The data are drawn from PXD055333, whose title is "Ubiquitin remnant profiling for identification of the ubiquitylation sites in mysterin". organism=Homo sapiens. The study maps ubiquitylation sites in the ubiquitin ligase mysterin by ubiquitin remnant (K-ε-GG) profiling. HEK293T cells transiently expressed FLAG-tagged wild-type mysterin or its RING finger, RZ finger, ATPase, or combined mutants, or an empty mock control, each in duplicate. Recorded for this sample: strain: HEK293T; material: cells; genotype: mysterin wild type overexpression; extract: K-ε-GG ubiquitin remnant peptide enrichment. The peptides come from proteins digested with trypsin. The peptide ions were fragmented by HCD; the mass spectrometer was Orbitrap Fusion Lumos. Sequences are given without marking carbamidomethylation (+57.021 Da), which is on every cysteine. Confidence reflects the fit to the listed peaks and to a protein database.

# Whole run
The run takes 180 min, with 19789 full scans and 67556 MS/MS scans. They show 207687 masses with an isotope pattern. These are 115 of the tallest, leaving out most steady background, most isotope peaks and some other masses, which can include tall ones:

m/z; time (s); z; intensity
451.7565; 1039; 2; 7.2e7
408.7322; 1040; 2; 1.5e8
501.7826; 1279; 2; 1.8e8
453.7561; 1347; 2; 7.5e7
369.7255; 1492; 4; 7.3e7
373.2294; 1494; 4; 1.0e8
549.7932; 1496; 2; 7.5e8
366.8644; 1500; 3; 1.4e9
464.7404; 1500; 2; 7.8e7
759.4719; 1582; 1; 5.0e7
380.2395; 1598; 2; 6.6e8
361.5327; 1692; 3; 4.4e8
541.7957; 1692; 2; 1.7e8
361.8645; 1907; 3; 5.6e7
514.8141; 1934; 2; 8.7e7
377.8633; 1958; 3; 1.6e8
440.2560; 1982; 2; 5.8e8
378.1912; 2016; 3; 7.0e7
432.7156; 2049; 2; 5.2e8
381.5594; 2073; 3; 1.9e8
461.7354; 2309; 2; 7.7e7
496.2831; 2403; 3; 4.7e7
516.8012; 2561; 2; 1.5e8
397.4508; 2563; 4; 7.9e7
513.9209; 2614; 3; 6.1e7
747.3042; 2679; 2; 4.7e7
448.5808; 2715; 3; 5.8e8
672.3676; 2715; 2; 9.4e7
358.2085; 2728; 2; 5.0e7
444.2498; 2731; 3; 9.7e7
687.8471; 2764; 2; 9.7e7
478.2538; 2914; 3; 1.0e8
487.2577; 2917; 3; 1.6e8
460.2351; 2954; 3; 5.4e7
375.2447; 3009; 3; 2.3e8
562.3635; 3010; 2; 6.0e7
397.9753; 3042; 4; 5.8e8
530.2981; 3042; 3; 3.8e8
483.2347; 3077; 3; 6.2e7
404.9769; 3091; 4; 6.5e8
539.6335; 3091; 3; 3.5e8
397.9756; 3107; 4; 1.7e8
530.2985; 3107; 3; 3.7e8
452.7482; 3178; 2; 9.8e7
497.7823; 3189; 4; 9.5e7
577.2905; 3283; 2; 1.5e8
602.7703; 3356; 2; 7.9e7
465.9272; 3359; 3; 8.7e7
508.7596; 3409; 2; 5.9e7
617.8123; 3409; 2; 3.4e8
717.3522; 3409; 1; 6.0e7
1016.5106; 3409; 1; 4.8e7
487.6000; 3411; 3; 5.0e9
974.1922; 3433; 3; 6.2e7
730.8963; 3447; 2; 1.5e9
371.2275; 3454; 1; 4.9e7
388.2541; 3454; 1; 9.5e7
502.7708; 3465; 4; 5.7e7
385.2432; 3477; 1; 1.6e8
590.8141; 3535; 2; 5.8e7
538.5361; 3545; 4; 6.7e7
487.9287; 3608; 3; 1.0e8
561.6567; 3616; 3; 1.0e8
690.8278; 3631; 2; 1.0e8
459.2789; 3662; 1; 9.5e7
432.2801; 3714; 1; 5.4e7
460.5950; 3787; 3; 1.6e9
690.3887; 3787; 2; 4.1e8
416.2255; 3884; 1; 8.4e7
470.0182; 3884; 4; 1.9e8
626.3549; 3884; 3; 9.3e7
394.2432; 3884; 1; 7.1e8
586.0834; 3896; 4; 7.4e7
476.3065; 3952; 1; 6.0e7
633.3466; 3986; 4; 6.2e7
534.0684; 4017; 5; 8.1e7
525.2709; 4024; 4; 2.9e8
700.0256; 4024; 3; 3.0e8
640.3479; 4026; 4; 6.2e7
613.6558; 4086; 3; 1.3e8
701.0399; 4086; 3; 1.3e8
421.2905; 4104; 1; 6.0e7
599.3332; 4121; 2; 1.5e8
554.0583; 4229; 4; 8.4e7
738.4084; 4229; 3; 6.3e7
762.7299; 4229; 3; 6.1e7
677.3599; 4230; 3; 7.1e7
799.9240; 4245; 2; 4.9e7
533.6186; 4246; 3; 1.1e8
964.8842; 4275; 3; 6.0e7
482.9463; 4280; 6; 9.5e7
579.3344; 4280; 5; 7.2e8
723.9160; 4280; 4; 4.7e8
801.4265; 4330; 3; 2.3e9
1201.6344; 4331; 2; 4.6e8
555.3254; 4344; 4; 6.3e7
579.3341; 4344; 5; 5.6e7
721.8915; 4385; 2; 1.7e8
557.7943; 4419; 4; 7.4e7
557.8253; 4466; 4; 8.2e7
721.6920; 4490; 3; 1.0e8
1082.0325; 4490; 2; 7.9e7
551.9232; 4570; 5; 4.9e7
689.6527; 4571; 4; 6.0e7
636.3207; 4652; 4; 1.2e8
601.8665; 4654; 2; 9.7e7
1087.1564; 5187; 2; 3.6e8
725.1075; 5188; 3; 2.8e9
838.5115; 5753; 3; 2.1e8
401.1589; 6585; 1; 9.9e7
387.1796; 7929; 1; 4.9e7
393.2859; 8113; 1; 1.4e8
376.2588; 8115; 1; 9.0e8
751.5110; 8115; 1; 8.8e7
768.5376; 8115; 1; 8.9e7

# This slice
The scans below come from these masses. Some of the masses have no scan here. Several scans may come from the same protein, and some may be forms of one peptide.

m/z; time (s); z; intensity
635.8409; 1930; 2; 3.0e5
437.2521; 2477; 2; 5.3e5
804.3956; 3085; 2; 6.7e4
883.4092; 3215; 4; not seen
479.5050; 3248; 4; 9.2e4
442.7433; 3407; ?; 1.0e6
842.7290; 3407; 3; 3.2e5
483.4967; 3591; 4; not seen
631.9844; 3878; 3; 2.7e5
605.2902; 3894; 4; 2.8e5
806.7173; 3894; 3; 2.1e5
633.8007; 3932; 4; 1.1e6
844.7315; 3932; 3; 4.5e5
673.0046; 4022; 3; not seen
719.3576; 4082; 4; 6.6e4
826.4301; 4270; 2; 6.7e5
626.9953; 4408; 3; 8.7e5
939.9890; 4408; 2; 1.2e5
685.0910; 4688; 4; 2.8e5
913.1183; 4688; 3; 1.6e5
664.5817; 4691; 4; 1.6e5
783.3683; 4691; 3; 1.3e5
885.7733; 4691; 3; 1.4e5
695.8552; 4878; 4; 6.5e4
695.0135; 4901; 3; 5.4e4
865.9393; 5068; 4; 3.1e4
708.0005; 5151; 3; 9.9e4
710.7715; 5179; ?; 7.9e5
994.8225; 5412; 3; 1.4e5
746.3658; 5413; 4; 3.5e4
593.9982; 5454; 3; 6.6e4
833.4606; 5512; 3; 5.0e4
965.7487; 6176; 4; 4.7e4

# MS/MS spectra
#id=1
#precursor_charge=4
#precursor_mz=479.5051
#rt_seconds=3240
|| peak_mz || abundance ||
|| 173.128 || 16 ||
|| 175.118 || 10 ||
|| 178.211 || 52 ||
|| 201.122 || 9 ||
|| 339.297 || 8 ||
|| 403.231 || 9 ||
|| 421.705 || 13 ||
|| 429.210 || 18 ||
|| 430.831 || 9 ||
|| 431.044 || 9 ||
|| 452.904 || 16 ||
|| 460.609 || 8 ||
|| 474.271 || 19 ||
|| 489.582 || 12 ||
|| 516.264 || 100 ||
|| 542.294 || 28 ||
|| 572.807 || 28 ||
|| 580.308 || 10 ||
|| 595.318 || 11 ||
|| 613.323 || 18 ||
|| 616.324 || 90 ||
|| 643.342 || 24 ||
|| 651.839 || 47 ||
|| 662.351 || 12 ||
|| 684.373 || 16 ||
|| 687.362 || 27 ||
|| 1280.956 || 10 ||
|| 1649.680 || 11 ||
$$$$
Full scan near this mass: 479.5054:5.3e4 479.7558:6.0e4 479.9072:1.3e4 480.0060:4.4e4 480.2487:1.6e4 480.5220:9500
Interpreted peaks: y1 at 175.118, y8^2+ at 516.264, y9^2+ at 572.807, y10^2+ at 616.324, y11^2+ at 651.839, y12^2+ at 687.362, b3 at 429.210, b4 at 542.294, b5 at 613.323, b6 at 684.373, y6-17^2+ at 421.705, b5-18 at 595.318, internal SI-28 at 173.128, internal SI at 201.122
Candidate: K[GG]GEIAASIATHMRPYR
Estimated confidence: 0.90

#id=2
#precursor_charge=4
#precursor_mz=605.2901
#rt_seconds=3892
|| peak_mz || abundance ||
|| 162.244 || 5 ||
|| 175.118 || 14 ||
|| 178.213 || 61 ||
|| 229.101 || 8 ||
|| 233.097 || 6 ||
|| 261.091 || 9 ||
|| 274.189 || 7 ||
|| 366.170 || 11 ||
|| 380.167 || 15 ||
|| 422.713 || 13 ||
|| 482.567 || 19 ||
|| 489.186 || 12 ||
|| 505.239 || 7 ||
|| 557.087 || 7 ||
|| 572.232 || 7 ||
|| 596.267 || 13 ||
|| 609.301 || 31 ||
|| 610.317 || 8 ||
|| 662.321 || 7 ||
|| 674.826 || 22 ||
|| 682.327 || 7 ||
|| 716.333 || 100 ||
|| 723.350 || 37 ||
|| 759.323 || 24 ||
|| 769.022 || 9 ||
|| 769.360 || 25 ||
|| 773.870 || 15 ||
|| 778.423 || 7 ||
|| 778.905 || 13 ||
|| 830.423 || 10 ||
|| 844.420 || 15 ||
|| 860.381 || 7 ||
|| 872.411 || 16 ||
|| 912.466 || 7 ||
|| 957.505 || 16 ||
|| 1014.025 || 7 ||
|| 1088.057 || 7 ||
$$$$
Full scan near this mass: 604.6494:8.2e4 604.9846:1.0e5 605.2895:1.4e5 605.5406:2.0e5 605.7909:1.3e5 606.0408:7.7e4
Interpreted peaks: y1 at 175.118, y5 at 505.239, y7 at 716.333, y8 at 844.420, y8^2+ at 422.713, y9 at 957.505, y11^2+ at 609.301, y12^2+ at 674.826, y13^2+ at 723.350, y13^3+ at 482.567, y14^2+ at 773.870, y15^2+ at 830.423, y20^3+ at 769.022, b5 at 596.267, b6 at 759.323, b6^2+ at 380.167, b7 at 872.411, b17^3+ at 662.321, internal PM at 229.101, internal ME-28 at 233.097, internal ME at 261.091, internal PMME at 489.186, y20^3+ M+1 at 769.360
Candidate: ICANHYITPMMELKPNAGSDR
Estimated confidence: 0.99

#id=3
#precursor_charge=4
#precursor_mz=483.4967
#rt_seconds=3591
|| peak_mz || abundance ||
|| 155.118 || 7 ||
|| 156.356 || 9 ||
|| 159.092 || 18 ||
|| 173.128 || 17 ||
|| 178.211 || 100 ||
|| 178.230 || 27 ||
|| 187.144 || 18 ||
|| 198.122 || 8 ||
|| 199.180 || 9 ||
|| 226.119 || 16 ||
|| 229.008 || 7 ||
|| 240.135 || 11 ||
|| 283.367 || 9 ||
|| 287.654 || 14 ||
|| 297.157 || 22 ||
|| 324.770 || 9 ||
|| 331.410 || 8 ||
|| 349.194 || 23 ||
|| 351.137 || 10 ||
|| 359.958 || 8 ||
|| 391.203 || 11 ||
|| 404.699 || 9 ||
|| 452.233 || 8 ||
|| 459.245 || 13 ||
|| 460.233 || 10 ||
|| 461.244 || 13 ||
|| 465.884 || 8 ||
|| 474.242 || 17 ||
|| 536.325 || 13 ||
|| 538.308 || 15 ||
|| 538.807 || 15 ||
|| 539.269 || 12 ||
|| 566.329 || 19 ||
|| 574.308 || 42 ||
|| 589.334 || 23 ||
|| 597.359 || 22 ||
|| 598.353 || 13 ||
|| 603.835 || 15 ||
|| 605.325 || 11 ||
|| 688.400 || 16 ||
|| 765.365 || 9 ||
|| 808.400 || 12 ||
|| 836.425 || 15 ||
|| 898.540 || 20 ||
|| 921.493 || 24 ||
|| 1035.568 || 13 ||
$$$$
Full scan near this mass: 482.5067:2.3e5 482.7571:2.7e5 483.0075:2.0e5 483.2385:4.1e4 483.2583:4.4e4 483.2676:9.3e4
Interpreted peaks: no assignments
Candidate: none found

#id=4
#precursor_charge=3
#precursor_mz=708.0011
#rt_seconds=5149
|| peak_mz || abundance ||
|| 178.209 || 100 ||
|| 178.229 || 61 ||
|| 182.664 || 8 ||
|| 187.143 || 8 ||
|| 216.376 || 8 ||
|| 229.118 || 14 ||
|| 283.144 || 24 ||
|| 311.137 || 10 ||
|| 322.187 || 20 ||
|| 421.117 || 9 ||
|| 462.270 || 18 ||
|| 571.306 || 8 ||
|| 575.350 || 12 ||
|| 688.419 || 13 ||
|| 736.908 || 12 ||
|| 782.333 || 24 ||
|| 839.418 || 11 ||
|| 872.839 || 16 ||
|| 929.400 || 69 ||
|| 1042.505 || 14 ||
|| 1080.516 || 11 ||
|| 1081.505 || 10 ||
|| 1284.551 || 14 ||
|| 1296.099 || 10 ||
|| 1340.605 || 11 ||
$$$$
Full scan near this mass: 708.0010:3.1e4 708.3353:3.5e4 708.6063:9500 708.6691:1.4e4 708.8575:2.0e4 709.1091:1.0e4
Interpreted peaks: y2 at 322.187, y6 at 782.333, y7 at 929.400, b2 at 311.137, b8 at 1080.516, a2 at 283.144
Candidate: YFGDK[GG]IQNIFSEEDFR
Estimated confidence: 0.90

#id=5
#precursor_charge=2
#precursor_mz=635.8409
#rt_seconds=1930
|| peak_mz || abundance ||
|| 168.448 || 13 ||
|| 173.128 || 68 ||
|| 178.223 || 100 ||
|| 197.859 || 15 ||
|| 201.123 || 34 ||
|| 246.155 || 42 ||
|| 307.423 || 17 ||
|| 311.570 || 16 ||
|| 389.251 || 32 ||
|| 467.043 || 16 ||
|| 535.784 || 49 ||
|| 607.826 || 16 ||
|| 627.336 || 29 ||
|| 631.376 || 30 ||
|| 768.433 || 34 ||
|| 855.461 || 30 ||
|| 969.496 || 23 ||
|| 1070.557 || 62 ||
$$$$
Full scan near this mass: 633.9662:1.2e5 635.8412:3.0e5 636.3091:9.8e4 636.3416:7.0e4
Interpreted peaks: y2 at 389.251, y4 at 631.376, y5 at 768.433, y6 at 855.461, y7 at 969.496, y8 at 1070.557, y8^2+ at 535.784, b2 at 201.123, a2 at 173.128, parent-17^2+ at 627.336
Candidate: SLTNSHLEK[GG]K
Estimated confidence: 0.80
Other candidates: SLTNSHLEKK[GG] [0.20]
Same sequence; the site is what is uncertain.

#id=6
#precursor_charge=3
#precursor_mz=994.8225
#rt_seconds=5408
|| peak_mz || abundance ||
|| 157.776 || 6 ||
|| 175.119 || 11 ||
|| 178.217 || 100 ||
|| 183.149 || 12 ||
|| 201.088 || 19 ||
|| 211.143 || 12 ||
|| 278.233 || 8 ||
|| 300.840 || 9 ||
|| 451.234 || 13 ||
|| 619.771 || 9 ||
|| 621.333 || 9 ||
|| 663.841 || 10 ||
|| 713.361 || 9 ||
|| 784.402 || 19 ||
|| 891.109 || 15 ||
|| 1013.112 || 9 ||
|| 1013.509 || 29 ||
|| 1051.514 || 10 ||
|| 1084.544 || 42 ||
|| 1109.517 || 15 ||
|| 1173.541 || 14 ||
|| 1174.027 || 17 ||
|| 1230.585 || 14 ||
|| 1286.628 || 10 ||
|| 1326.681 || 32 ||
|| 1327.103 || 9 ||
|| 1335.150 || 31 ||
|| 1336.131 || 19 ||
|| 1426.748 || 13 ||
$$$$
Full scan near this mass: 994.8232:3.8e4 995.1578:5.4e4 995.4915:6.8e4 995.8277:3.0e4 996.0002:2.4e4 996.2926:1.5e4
Interpreted peaks: y1 at 175.119, y3 at 451.234, y5 at 621.333, y6 at 784.402, y8 at 1013.509, y9 at 1084.544, y10 at 1326.681, y10^2+ at 663.841, y17^2+ at 1051.514, y19^2+ at 1173.541, y21^2+ at 1286.628, y22^2+ at 1335.150, b2 at 201.088, internal LP-28 at 183.149, internal LP at 211.143
Candidate: EALPLIEDSSNCDIVK[GG]ATQYGIFER
Estimated confidence: 0.99

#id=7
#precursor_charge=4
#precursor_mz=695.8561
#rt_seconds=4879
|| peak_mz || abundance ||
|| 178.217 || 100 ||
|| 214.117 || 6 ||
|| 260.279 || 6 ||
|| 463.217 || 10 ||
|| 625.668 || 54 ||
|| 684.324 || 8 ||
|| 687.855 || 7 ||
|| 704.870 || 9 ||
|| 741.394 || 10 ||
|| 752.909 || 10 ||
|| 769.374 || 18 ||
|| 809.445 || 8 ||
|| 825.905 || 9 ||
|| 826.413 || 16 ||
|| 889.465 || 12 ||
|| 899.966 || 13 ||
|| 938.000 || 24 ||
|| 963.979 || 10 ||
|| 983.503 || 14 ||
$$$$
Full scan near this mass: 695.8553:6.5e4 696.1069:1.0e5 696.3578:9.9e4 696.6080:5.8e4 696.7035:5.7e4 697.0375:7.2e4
Interpreted peaks: y12^2+ at 769.374, y13^2+ at 825.905, y15^2+ at 963.979, b5 at 741.394, b7 at 983.503, y13^2+ M+1 at 826.413
Candidate: K[GG]LQQELEFLEVQEEYIKDEQK
Estimated confidence: 0.90

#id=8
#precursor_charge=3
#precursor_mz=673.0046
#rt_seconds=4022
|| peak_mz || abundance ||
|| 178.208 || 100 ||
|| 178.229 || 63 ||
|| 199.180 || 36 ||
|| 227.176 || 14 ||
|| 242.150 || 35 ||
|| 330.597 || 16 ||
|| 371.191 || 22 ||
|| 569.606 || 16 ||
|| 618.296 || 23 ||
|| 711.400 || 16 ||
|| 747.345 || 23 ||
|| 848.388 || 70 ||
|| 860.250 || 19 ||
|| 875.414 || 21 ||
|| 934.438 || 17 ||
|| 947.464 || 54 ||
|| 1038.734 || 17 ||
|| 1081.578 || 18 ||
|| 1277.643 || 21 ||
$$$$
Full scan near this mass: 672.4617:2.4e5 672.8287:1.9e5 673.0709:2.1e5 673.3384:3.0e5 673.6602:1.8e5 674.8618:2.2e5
Interpreted peaks: y4 at 618.296, y5 at 747.345, y6 at 848.388, y7 at 947.464, b2 at 242.150, b3 at 371.191
Candidate: LQELDAASK[GG]VTEQEWR
Estimated confidence: 0.90

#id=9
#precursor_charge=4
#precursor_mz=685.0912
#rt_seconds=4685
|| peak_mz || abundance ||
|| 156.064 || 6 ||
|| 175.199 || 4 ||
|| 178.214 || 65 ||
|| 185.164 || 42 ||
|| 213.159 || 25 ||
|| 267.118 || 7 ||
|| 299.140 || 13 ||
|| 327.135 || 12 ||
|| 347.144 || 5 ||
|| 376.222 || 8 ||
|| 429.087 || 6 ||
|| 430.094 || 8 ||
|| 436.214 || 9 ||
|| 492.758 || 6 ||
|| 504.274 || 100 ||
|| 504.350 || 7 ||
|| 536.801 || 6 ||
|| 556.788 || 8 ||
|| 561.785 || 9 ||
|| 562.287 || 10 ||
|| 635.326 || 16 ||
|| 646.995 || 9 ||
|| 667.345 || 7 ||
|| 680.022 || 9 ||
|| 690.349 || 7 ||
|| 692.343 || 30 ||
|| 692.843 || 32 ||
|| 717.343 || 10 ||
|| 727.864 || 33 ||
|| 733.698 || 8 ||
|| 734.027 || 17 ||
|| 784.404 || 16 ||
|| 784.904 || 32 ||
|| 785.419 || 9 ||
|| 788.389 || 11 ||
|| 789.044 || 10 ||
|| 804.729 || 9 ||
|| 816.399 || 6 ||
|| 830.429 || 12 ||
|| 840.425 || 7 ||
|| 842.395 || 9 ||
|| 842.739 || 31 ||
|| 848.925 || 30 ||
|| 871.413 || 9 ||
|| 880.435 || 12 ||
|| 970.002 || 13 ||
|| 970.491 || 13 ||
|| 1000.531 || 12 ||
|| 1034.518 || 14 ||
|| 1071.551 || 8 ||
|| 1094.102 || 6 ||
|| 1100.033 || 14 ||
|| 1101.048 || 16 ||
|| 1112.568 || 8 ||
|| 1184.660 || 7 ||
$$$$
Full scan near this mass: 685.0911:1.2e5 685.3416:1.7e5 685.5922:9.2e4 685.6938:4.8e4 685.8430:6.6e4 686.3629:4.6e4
Interpreted peaks: y7 at 667.345, y10^2+ at 504.274, y11^2+ at 561.785, y12^2+ at 635.326, y13^2+ at 692.343, y14^2+ at 727.864, y15^2+ at 784.404, y16^2+ at 848.925, y17^2+ at 970.002, y17^3+ at 646.995, y18^2+ at 1034.518, y19^2+ at 1100.033, y19^3+ at 733.698, y21^3+ at 842.395, b2 at 213.159, b3 at 376.222, y16-17^2+ at 840.425, a2 at 185.164, internal YY-28 at 299.140, internal YY at 327.135, y11^2+ M+1 at 562.287, y13^2+ M+1 at 692.843, y19^3+ M+1 at 734.027
Candidate: VLYYMEK[GG]ELANFDPSRPGPPSGR
Estimated confidence: 0.99

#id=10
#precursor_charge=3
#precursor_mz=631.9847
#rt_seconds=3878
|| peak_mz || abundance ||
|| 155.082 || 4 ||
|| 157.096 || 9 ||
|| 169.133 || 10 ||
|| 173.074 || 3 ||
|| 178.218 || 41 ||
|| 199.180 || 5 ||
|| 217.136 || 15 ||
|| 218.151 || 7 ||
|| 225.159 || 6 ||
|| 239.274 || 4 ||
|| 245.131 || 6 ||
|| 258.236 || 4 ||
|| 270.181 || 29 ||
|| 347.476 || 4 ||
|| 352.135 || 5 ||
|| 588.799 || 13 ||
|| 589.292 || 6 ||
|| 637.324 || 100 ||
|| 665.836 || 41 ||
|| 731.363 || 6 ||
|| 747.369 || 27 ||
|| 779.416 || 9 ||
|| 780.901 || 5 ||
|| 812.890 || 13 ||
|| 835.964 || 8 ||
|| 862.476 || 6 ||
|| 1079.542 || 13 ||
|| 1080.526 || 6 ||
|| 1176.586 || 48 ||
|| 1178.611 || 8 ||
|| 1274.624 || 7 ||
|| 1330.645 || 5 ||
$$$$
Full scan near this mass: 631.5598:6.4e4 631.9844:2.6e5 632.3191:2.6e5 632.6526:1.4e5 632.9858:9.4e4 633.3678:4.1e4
Interpreted peaks: y2 at 218.151, y7 at 862.476, y9 at 1079.542, y10 at 1176.586, y10^2+ at 588.799, y11^2+ at 637.324, y12 at 1330.645, y12^2+ at 665.836, y13^2+ at 747.369, y14^2+ at 812.890, b2 at 157.096, b3 at 270.181, internal GP at 155.082, internal LM-28 at 217.136, internal LM at 245.131, internal MYG at 352.135
Candidate: GVLMYGPPGCGK[GG]TMLAK
Estimated confidence: 0.70
Other candidates: GVLMYGPPGCGKTMLAK[GG] [0.30]
Same sequence; the site is what is uncertain.

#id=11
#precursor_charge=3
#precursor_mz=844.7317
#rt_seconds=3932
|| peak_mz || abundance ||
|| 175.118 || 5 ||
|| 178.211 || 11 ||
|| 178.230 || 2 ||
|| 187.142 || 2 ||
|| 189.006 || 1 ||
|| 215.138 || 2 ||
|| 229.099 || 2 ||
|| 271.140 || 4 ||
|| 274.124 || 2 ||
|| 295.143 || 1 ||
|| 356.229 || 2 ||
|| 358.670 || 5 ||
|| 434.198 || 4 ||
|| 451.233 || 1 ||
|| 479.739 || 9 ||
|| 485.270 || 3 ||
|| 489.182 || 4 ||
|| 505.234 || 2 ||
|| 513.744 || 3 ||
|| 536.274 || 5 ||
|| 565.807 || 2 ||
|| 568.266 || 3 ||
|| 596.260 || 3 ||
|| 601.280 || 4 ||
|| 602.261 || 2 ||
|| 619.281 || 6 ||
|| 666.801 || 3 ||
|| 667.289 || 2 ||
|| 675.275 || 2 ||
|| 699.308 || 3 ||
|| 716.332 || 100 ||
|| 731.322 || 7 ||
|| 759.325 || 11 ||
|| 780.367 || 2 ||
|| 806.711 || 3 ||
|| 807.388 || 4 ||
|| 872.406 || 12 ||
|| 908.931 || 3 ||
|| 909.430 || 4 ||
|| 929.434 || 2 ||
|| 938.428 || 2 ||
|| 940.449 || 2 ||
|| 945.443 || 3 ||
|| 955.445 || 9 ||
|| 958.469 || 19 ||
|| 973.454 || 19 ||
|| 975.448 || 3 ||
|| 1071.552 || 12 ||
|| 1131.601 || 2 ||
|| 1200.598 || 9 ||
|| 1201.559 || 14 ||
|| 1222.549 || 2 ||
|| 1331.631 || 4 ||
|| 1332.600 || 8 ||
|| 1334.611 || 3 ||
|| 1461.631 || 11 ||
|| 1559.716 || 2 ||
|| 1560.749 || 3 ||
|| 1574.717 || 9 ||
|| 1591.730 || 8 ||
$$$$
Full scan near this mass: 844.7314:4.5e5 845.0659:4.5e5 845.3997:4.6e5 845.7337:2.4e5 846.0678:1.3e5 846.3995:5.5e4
Relative to scan 2, this peptide measures about 114.04 Da heavier. Recurring here: that scan's b5, b6, b7, y1, y5 and y7. Moved by the same mass, divided by the ion's charge: scan 2's y8 to 958.469, y8^2+ to 479.739, y9 to 1071.552, y13^2+ to 780.367.
Interpreted peaks: y1 at 175.118, y4 at 434.198, y5 at 505.234, y6 at 619.281, y7 at 716.332, y7^2+ at 358.670, y8 at 958.469, y8^2+ at 479.739, y9 at 1071.552, y9^2+ at 536.274, y10 at 1200.598, y11 at 1331.631, y13 at 1559.716, y13^2+ at 780.367, b2 at 274.124, b5 at 596.260, b6 at 759.325, b7 at 872.406, b8 at 973.454, b10 at 1201.559, b10^2+ at 601.280, b11 at 1332.600, b11^2+ at 666.801, b12 at 1461.631, b12^2+ at 731.322, b13 at 1574.717, b14^2+ at 908.931, y6-17 at 602.261, y7-17 at 699.308, y8-18 at 940.449, b8-18 at 955.445, a5 at 568.266, internal IT-28 at 187.142, internal IT at 215.138, internal PM at 229.099, internal LK[GG] at 356.229, internal ELK[GG] at 485.270, internal PMME at 489.182, b14^2+ M+1 at 909.430
Candidate: ICANHYITPMMELK[GG]PNAGSDR
Estimated confidence: 0.99

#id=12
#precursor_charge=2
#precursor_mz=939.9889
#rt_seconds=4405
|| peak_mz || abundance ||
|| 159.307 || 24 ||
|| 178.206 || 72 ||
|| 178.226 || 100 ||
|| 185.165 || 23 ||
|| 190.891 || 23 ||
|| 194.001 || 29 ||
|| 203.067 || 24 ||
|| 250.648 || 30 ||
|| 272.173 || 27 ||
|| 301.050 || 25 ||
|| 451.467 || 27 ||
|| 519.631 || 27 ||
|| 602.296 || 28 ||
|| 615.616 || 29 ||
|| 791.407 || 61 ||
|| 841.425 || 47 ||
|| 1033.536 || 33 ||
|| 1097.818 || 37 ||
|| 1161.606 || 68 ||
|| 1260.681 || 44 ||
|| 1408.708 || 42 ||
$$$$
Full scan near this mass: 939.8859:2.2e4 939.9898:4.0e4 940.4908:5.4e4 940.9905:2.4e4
Interpreted peaks: y2 at 272.173, y7 at 791.407, y8 at 1033.536, y9 at 1161.606, y10 at 1260.681
Candidate: VVGSEFVQK[GG]YLGEGPR
Estimated confidence: 0.90

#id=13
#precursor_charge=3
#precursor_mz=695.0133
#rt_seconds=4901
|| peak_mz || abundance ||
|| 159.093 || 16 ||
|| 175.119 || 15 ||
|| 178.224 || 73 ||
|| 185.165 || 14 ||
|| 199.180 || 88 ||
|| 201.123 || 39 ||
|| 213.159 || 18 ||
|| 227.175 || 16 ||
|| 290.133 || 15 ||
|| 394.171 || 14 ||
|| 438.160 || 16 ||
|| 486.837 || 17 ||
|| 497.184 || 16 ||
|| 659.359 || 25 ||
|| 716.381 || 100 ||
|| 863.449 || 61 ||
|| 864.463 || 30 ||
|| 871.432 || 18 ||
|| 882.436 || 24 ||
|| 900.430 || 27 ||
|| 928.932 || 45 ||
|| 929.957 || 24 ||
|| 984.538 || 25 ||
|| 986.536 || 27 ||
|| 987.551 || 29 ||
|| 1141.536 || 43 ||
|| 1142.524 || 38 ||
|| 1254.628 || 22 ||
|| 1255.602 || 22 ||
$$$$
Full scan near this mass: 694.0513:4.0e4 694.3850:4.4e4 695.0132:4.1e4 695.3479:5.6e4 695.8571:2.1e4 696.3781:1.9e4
Interpreted peaks: y1 at 175.119, y4 at 659.359, y5 at 716.381, y6 at 863.449, y8 at 1141.536, y9 at 1254.628, y15^2+ at 928.932, b2 at 227.175, a2 at 199.180
Candidate: LIGPDGEFLDYFGQNK[GG]R
Estimated confidence: 0.99

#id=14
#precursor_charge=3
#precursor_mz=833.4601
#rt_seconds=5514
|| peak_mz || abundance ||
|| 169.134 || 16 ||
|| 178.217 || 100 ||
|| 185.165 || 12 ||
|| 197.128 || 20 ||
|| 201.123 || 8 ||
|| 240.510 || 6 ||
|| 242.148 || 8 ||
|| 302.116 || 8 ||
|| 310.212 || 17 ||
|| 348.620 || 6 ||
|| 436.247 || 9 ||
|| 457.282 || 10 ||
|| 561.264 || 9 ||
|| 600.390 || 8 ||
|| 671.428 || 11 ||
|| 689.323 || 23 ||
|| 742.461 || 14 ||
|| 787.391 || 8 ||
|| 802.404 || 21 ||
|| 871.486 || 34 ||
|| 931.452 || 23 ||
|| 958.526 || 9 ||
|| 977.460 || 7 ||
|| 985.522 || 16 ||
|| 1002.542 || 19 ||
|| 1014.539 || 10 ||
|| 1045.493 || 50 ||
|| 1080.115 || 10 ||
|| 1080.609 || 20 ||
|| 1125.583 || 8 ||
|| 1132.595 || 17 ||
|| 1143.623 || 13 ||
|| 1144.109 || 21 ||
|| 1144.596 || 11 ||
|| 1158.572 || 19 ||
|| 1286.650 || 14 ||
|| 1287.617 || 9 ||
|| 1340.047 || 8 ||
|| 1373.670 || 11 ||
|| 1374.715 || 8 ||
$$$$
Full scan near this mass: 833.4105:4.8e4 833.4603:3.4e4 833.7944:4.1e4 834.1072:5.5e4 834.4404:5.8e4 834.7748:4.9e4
Interpreted peaks: y8 at 871.486, y8^2+ at 436.247, y9 at 985.522, y10 at 1132.595, y11 at 1374.715, y20^2+ at 1143.623, a2 at 185.165
Candidate: VIGPEPTGFLLK[GG]FNPSLNVVDK
Estimated confidence: 0.60

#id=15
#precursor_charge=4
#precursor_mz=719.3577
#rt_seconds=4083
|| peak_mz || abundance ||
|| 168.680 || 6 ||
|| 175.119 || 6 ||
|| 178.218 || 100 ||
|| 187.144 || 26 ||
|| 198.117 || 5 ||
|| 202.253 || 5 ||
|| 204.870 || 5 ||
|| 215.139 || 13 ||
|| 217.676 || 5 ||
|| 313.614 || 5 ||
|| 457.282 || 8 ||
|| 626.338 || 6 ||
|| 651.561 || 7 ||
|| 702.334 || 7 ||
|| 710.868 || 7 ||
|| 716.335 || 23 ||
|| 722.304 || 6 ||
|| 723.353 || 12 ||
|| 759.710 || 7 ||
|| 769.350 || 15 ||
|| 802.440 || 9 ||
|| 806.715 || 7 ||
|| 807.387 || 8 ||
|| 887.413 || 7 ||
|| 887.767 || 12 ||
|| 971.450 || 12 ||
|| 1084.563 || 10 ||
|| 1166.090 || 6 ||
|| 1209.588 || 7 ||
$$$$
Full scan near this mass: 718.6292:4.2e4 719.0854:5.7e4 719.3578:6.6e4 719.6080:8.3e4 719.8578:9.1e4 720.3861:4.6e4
Relative to scan 2, this peptide measures about 456.27 Da heavier. The peaks in common include scan 2's y1, y7 and y13^2+.
Interpreted peaks: y1 at 175.119, y7 at 716.335, y13^2+ at 723.353, y21^2+ at 1209.588, y21^3+ at 806.715, y22^3+ at 887.413, b2 at 215.139, b3 at 457.282, y17-18^2+ at 971.450, a2 at 187.144
Candidate: TLK[GG]ICANHYITPMMELKPNAGSDR
Estimated confidence: 0.60

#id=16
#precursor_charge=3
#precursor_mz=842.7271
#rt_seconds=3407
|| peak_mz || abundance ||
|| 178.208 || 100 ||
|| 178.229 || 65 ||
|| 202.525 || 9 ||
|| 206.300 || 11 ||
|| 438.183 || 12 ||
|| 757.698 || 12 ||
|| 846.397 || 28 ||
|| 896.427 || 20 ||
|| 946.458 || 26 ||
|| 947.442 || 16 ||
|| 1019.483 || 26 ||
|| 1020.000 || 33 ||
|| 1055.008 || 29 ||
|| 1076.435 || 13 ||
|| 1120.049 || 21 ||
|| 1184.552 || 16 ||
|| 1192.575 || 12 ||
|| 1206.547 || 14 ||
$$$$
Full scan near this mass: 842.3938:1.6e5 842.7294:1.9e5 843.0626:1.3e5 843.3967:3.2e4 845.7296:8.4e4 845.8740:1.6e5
Interpreted peaks: y7 at 846.397, y8 at 947.442, y14^2+ at 896.427, y16^2+ at 1019.483, y17^2+ at 1055.008
Candidate: ASEEAFVK[GG]ESKEETPGTEWEK as its M+1 isotope
Estimated confidence: 0.55
Other candidates: ASEEAFVKESK[GG]EETPGTEWEK as its M+1 isotope [0.35]
Same sequence; the site is what is uncertain.

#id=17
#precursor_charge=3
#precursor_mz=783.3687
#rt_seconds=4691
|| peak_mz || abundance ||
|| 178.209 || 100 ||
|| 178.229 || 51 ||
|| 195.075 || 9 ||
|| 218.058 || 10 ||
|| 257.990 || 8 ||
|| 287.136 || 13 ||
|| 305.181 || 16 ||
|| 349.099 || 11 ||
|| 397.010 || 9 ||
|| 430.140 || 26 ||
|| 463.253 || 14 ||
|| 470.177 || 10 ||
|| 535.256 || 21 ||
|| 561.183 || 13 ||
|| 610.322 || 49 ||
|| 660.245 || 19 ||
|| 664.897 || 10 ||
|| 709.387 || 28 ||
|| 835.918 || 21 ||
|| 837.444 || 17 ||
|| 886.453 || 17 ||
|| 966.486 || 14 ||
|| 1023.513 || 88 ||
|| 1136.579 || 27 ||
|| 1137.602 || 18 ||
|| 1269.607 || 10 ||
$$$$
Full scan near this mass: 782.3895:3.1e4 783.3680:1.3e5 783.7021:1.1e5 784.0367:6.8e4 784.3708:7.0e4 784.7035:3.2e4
Interpreted peaks: y3 at 305.181, y5 at 463.253, y6 at 610.322, y7 at 709.387, y8 at 837.444, y9 at 966.486, y10 at 1023.513, y11 at 1136.579, y14^2+ at 835.918, b4-18 at 430.140, b5-18 at 561.183, b6-18 at 660.245, internal GC at 218.058, internal GCM at 349.099
Candidate: ETGCMVYEK[GG]LGEQVFGTTGK
Estimated confidence: 0.90

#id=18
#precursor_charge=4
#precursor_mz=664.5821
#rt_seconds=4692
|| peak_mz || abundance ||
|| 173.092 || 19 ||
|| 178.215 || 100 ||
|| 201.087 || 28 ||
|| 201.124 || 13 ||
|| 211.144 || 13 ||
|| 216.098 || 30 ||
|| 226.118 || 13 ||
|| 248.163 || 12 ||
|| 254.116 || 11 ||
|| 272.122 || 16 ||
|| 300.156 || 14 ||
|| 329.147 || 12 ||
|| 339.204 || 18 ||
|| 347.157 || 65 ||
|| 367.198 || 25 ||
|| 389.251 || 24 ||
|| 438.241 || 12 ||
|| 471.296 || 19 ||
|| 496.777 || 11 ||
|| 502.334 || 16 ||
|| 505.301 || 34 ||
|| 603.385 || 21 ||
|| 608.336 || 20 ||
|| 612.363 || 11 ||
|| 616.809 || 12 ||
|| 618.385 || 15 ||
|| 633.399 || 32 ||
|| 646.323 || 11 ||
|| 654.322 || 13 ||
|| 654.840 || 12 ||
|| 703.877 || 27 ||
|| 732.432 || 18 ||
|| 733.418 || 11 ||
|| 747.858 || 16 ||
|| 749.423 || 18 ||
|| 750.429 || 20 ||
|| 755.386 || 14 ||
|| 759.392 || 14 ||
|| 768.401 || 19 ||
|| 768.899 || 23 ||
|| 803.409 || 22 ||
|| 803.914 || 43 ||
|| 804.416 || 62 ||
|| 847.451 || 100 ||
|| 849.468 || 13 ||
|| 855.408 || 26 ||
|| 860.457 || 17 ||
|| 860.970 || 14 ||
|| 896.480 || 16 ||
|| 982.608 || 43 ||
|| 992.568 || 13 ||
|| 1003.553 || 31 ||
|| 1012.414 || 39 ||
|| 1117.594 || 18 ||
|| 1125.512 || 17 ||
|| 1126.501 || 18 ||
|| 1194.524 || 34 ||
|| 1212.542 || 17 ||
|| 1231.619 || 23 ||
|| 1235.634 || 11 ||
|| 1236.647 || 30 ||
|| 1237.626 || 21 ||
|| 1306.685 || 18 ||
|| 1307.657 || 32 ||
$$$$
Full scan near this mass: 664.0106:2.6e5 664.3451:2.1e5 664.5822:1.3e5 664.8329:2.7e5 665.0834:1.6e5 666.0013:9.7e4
Interpreted peaks: y2 at 389.251, y3 at 502.334, y4 at 603.385, y5 at 732.432, y6 at 847.451, y8 at 1003.553, y9 at 1117.594, y10 at 1231.619, b2 at 216.098, b8 at 1012.414, b9 at 1125.512, b10 at 1212.542, b15^2+ at 855.408, b10-18 at 1194.524
Candidate: SQYAHYFDLSLVNNGVDETLK[GG]K
Estimated confidence: 0.90
Other candidates: SQYAHYFDLSLVNNGVDETLKK[GG] [0.05]
Same sequence; the site is what is uncertain.

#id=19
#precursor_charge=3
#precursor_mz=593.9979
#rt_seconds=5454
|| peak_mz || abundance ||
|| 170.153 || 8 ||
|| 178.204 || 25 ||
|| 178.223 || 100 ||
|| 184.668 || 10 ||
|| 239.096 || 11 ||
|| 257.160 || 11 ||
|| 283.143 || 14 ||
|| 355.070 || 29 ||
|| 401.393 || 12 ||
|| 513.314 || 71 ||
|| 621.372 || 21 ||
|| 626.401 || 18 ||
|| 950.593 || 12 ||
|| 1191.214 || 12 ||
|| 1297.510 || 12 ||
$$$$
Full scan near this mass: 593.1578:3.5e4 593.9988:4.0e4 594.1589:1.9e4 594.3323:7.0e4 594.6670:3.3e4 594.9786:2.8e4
Interpreted peaks: y4 at 513.314, y4^2+ at 257.160, y5 at 626.401, y9^2+ at 621.372, a2 at 283.143
Candidate: FYIDPYK[GG]LLPLQR
Estimated confidence: 0.90

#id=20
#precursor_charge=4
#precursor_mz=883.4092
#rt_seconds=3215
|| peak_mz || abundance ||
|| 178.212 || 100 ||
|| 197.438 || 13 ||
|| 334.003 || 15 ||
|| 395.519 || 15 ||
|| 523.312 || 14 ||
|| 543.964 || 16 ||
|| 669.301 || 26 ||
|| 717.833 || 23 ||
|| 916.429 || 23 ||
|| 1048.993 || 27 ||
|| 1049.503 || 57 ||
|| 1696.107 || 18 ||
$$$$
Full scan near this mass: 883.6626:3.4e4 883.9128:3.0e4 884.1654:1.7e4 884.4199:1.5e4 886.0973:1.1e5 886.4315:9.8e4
Interpreted peaks: y12^2+ at 669.301, b10^2+ at 717.833, b13^2+ at 916.429, b16^2+ at 1048.993, b16^2+ M+1 at 1049.503
Candidate: RRPHK[GG]EEEEEAYYPPAPPPYSETDSQASR
Estimated confidence: 0.60

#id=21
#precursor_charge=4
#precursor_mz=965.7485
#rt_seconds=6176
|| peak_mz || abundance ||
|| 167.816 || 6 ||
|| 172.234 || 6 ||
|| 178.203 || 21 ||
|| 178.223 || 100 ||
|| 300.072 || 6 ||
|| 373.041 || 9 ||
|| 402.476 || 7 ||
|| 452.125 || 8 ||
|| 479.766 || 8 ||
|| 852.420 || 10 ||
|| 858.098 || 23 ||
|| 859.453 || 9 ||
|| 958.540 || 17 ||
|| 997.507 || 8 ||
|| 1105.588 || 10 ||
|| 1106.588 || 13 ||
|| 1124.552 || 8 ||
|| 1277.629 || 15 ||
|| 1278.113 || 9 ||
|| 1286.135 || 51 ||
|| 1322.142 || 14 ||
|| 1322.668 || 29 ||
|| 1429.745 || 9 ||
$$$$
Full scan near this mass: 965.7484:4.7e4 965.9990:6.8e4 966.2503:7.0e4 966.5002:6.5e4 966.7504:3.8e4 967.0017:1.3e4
Interpreted peaks: y11 at 1429.745, y22^2+ at 1286.135, b8 at 859.453, b9 at 958.540, b10 at 1105.588, y22-17^2+ at 1277.629, b10 M+1 at 1106.588
Candidate: TAELSPFIVFIAPTDQGTQTEALQQLQK[GG]DSEAIR
Estimated confidence: 0.60

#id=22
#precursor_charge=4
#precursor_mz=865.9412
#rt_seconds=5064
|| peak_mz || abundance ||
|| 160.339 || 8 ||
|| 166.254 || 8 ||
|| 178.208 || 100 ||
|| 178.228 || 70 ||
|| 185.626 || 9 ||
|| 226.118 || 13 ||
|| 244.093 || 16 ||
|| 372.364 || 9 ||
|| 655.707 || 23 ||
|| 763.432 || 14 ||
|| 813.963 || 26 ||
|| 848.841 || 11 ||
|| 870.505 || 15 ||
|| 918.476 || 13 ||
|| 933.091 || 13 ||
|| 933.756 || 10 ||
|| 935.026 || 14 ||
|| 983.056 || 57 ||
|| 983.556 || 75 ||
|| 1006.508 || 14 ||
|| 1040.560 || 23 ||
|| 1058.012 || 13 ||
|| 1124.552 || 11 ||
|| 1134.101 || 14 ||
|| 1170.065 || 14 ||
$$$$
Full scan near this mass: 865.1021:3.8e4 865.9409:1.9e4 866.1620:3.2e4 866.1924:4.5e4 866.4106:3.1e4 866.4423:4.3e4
Interpreted peaks: y12^2+ at 763.432, y13^2+ at 813.963, y14^2+ at 870.505, y16^2+ at 983.056, y16^3+ at 655.707, y17^2+ at 1040.560, b2 at 244.093, b19-18^2+ at 1170.065, y16^2+ M+1 at 983.556
Candidate: DQLYQQQYQWDPQLTPARPQGLFEK[GG]LR
Estimated confidence: 0.60

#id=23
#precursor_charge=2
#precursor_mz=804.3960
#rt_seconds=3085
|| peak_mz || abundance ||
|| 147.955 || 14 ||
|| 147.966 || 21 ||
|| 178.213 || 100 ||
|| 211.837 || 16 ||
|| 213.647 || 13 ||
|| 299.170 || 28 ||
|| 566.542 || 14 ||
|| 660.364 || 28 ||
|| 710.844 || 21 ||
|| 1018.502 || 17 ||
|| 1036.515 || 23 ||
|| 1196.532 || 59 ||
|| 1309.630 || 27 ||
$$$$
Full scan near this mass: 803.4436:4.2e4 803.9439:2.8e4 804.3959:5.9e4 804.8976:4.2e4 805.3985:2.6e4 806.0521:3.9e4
Interpreted peaks: y5 at 660.364, y8 at 1036.515, y9 at 1196.532, y10 at 1309.630, b3 at 299.170, y8-18 at 1018.502
Candidate: VAQLCDFNPK[GG]SSK
Estimated confidence: 0.80
Other candidates: VAQLCDFNPKSSK[GG] [0.10]
Same sequence; the site is what is uncertain.

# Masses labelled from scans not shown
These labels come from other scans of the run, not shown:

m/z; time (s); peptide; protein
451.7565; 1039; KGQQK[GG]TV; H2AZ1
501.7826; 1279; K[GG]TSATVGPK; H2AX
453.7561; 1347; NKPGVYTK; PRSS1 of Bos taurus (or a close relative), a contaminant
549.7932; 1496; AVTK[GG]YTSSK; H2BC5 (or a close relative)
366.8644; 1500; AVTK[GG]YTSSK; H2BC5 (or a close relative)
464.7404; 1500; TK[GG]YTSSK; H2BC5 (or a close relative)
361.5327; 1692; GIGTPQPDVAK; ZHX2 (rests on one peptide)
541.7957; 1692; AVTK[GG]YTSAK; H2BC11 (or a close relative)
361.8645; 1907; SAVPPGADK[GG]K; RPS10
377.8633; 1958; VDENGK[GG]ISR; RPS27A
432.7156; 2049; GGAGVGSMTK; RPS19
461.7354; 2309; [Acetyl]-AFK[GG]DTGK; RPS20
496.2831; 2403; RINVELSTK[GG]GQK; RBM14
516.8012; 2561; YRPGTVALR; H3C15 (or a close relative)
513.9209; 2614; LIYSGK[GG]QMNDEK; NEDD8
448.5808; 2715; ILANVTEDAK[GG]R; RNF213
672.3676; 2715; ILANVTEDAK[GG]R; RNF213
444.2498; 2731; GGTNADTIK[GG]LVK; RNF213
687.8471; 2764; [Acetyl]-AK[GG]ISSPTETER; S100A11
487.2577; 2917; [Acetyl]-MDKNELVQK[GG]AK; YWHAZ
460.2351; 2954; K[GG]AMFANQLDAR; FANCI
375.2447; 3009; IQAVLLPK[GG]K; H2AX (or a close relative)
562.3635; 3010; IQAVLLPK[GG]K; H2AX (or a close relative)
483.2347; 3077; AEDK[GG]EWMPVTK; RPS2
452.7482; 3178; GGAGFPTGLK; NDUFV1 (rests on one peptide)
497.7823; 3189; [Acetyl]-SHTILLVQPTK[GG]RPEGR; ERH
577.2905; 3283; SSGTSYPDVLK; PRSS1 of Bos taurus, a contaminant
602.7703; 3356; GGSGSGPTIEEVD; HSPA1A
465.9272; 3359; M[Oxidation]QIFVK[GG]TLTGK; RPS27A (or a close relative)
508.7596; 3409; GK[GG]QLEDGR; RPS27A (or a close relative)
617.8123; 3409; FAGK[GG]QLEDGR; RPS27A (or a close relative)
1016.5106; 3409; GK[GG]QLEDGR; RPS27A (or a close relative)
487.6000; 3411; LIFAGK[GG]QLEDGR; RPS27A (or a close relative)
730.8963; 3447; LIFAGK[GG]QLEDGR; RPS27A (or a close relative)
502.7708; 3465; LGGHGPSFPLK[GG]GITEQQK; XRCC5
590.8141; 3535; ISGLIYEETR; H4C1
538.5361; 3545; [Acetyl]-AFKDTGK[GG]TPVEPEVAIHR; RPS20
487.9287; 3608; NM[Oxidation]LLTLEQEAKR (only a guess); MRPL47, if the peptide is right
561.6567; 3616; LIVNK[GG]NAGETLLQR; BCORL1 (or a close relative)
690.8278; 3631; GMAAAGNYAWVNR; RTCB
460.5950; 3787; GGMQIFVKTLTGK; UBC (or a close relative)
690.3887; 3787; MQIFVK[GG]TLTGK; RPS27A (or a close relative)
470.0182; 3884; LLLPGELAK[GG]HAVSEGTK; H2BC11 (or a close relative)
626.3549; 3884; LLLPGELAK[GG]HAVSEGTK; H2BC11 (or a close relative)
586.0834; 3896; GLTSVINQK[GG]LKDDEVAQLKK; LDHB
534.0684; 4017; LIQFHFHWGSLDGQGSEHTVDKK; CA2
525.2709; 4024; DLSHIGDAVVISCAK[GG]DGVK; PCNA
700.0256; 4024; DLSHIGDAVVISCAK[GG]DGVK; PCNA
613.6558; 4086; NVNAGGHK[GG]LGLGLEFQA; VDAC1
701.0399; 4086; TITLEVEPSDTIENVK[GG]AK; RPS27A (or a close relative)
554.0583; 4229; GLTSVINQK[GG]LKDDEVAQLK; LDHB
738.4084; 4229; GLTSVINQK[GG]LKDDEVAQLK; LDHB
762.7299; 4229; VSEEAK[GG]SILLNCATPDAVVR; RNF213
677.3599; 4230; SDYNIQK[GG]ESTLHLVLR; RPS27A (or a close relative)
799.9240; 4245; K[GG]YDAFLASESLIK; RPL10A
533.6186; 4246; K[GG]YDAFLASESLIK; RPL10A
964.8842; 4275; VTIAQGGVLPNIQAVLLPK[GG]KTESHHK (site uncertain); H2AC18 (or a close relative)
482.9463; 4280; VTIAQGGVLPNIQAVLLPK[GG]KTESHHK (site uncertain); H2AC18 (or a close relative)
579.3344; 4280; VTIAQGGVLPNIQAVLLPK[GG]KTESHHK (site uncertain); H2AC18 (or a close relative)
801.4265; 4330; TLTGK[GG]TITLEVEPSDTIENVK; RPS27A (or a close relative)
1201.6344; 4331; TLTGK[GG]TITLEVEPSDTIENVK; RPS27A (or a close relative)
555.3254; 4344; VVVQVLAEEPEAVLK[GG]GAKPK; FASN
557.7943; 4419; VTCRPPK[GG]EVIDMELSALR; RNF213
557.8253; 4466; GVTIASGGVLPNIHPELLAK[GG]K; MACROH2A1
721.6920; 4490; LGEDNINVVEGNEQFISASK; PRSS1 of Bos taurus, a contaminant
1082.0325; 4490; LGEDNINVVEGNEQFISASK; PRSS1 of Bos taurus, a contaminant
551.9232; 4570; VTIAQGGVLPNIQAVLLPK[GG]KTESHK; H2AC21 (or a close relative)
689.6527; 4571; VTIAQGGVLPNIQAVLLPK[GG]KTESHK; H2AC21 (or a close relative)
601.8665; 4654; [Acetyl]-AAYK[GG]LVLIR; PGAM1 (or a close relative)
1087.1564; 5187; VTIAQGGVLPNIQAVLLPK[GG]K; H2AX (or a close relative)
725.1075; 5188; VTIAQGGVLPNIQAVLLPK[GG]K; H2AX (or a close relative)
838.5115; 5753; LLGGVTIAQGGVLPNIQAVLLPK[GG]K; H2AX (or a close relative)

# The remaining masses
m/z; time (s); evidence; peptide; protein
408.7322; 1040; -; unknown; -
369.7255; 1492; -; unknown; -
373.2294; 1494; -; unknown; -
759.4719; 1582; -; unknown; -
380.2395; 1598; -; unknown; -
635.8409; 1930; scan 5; SLTNSHLEK[GG]K (site uncertain); SLC38A1
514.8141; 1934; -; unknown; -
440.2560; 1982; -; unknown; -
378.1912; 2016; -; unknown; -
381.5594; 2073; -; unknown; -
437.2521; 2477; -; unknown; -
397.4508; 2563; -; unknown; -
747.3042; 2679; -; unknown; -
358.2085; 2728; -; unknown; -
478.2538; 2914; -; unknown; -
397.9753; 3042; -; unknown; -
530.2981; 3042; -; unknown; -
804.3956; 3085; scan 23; VAQLCDFNPK[GG]SSK (site uncertain); CLTB
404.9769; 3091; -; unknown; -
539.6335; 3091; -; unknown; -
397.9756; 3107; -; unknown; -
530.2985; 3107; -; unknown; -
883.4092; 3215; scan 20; RRPHK[GG]EEEEEAYYPPAPPPYSETDSQASR (uncertain); LSR, if the peptide is right
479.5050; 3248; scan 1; K[GG]GEIAASIATHMRPYR; SCO1
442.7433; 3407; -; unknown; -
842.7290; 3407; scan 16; ASEEAFVK[GG]ESKEETPGTEWEK as its M+1 isotope (site uncertain); CLTB
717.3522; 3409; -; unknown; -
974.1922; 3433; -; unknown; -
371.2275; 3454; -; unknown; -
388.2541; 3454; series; probably an ethoxylated polymer, one of a series 44.026 Da apart in neutral mass; -
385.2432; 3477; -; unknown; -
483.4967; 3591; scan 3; unknown; -
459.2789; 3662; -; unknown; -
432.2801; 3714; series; probably an ethoxylated polymer, one of a series 44.026 Da apart in neutral mass; -
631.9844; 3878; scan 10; GVLMYGPPGCGK[GG]TMLAK (site uncertain); PSMC4
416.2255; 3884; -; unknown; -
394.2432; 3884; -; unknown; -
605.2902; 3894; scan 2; ICANHYITPMMELKPNAGSDR; RANBP1
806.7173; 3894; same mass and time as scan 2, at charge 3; ICANHYITPMMELKPNAGSDR; RANBP1
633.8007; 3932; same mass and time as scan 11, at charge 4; ICANHYITPMMELK[GG]PNAGSDR; RANBP1
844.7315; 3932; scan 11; ICANHYITPMMELK[GG]PNAGSDR; RANBP1
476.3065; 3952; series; probably an ethoxylated polymer, one of a series 44.026 Da apart in neutral mass; -
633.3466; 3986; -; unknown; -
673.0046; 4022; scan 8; LQELDAASK[GG]VTEQEWR; CLTB
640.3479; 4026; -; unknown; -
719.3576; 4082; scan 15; TLK[GG]ICANHYITPMMELKPNAGSDR (uncertain); RANBP1, if the peptide is right
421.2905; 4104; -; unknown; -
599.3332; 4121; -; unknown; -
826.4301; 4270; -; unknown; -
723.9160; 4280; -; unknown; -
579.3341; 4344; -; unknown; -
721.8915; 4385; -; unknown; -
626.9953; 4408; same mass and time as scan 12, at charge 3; VVGSEFVQK[GG]YLGEGPR; PSMC4
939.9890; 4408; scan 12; VVGSEFVQK[GG]YLGEGPR; PSMC4
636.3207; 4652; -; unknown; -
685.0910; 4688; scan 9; VLYYMEK[GG]ELANFDPSRPGPPSGR; LSR
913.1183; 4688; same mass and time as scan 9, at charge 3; VLYYMEK[GG]ELANFDPSRPGPPSGR; LSR
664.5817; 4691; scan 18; SQYAHYFDLSLVNNGVDETLK[GG]K (site uncertain); MPP1
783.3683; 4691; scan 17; ETGCMVYEK[GG]LGEQVFGTTGK; SLC38A1
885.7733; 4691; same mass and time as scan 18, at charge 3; SQYAHYFDLSLVNNGVDETLK[GG]K (site uncertain); MPP1
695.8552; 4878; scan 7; K[GG]LQQELEFLEVQEEYIKDEQK; PSMC4
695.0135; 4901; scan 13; LIGPDGEFLDYFGQNK[GG]R; SCO1
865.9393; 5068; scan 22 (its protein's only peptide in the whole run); DQLYQQQYQWDPQLTPARPQGLFEK[GG]LR (uncertain); FAM83H, if the peptide is right (rests on one peptide)
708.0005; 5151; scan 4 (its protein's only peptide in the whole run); YFGDK[GG]IQNIFSEEDFR; OGFOD3 (rests on one peptide)
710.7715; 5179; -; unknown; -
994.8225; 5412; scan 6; EALPLIEDSSNCDIVK[GG]ATQYGIFER; ZDHHC13
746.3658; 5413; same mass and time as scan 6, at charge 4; EALPLIEDSSNCDIVK[GG]ATQYGIFER; ZDHHC13
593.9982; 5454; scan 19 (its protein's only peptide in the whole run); FYIDPYK[GG]LLPLQR; GAR1 (rests on one peptide)
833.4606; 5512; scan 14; VIGPEPTGFLLK[GG]FNPSLNVVDK (uncertain); ZDHHC13, if the peptide is right
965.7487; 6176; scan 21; TAELSPFIVFIAPTDQGTQTEALQQLQK[GG]DSEAIR (uncertain); MPP1, if the peptide is right
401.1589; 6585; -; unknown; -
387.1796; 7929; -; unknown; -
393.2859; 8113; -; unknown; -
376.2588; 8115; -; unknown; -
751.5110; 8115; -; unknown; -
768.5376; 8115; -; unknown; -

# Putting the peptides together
- Scans 1 and 13: 2 peptides of Protein SCO1 homolog, mitochondrial (SCO1, O75880). These scans cover residues 266-298 of its 301 residues.
- Scans 5 and 17: 2 peptides of Sodium-coupled neutral amino acid symporter 1 (SLC38A1, Q9H2H9). These scans cover residues 52-61 and 128-147 of its 487 residues.
- Scans 7, 10 and 12: 3 peptides of 26S proteasome regulatory subunit 6B (PSMC4, P43686). These scans cover residues 46-66, 201-217 and 230-245 of its 418 residues.
- Scans 8, 16 and 23: 3 peptides of Clathrin light chain B (CLTB, P09497). These scans cover residues 114-129 and 174-207 of its 229 residues.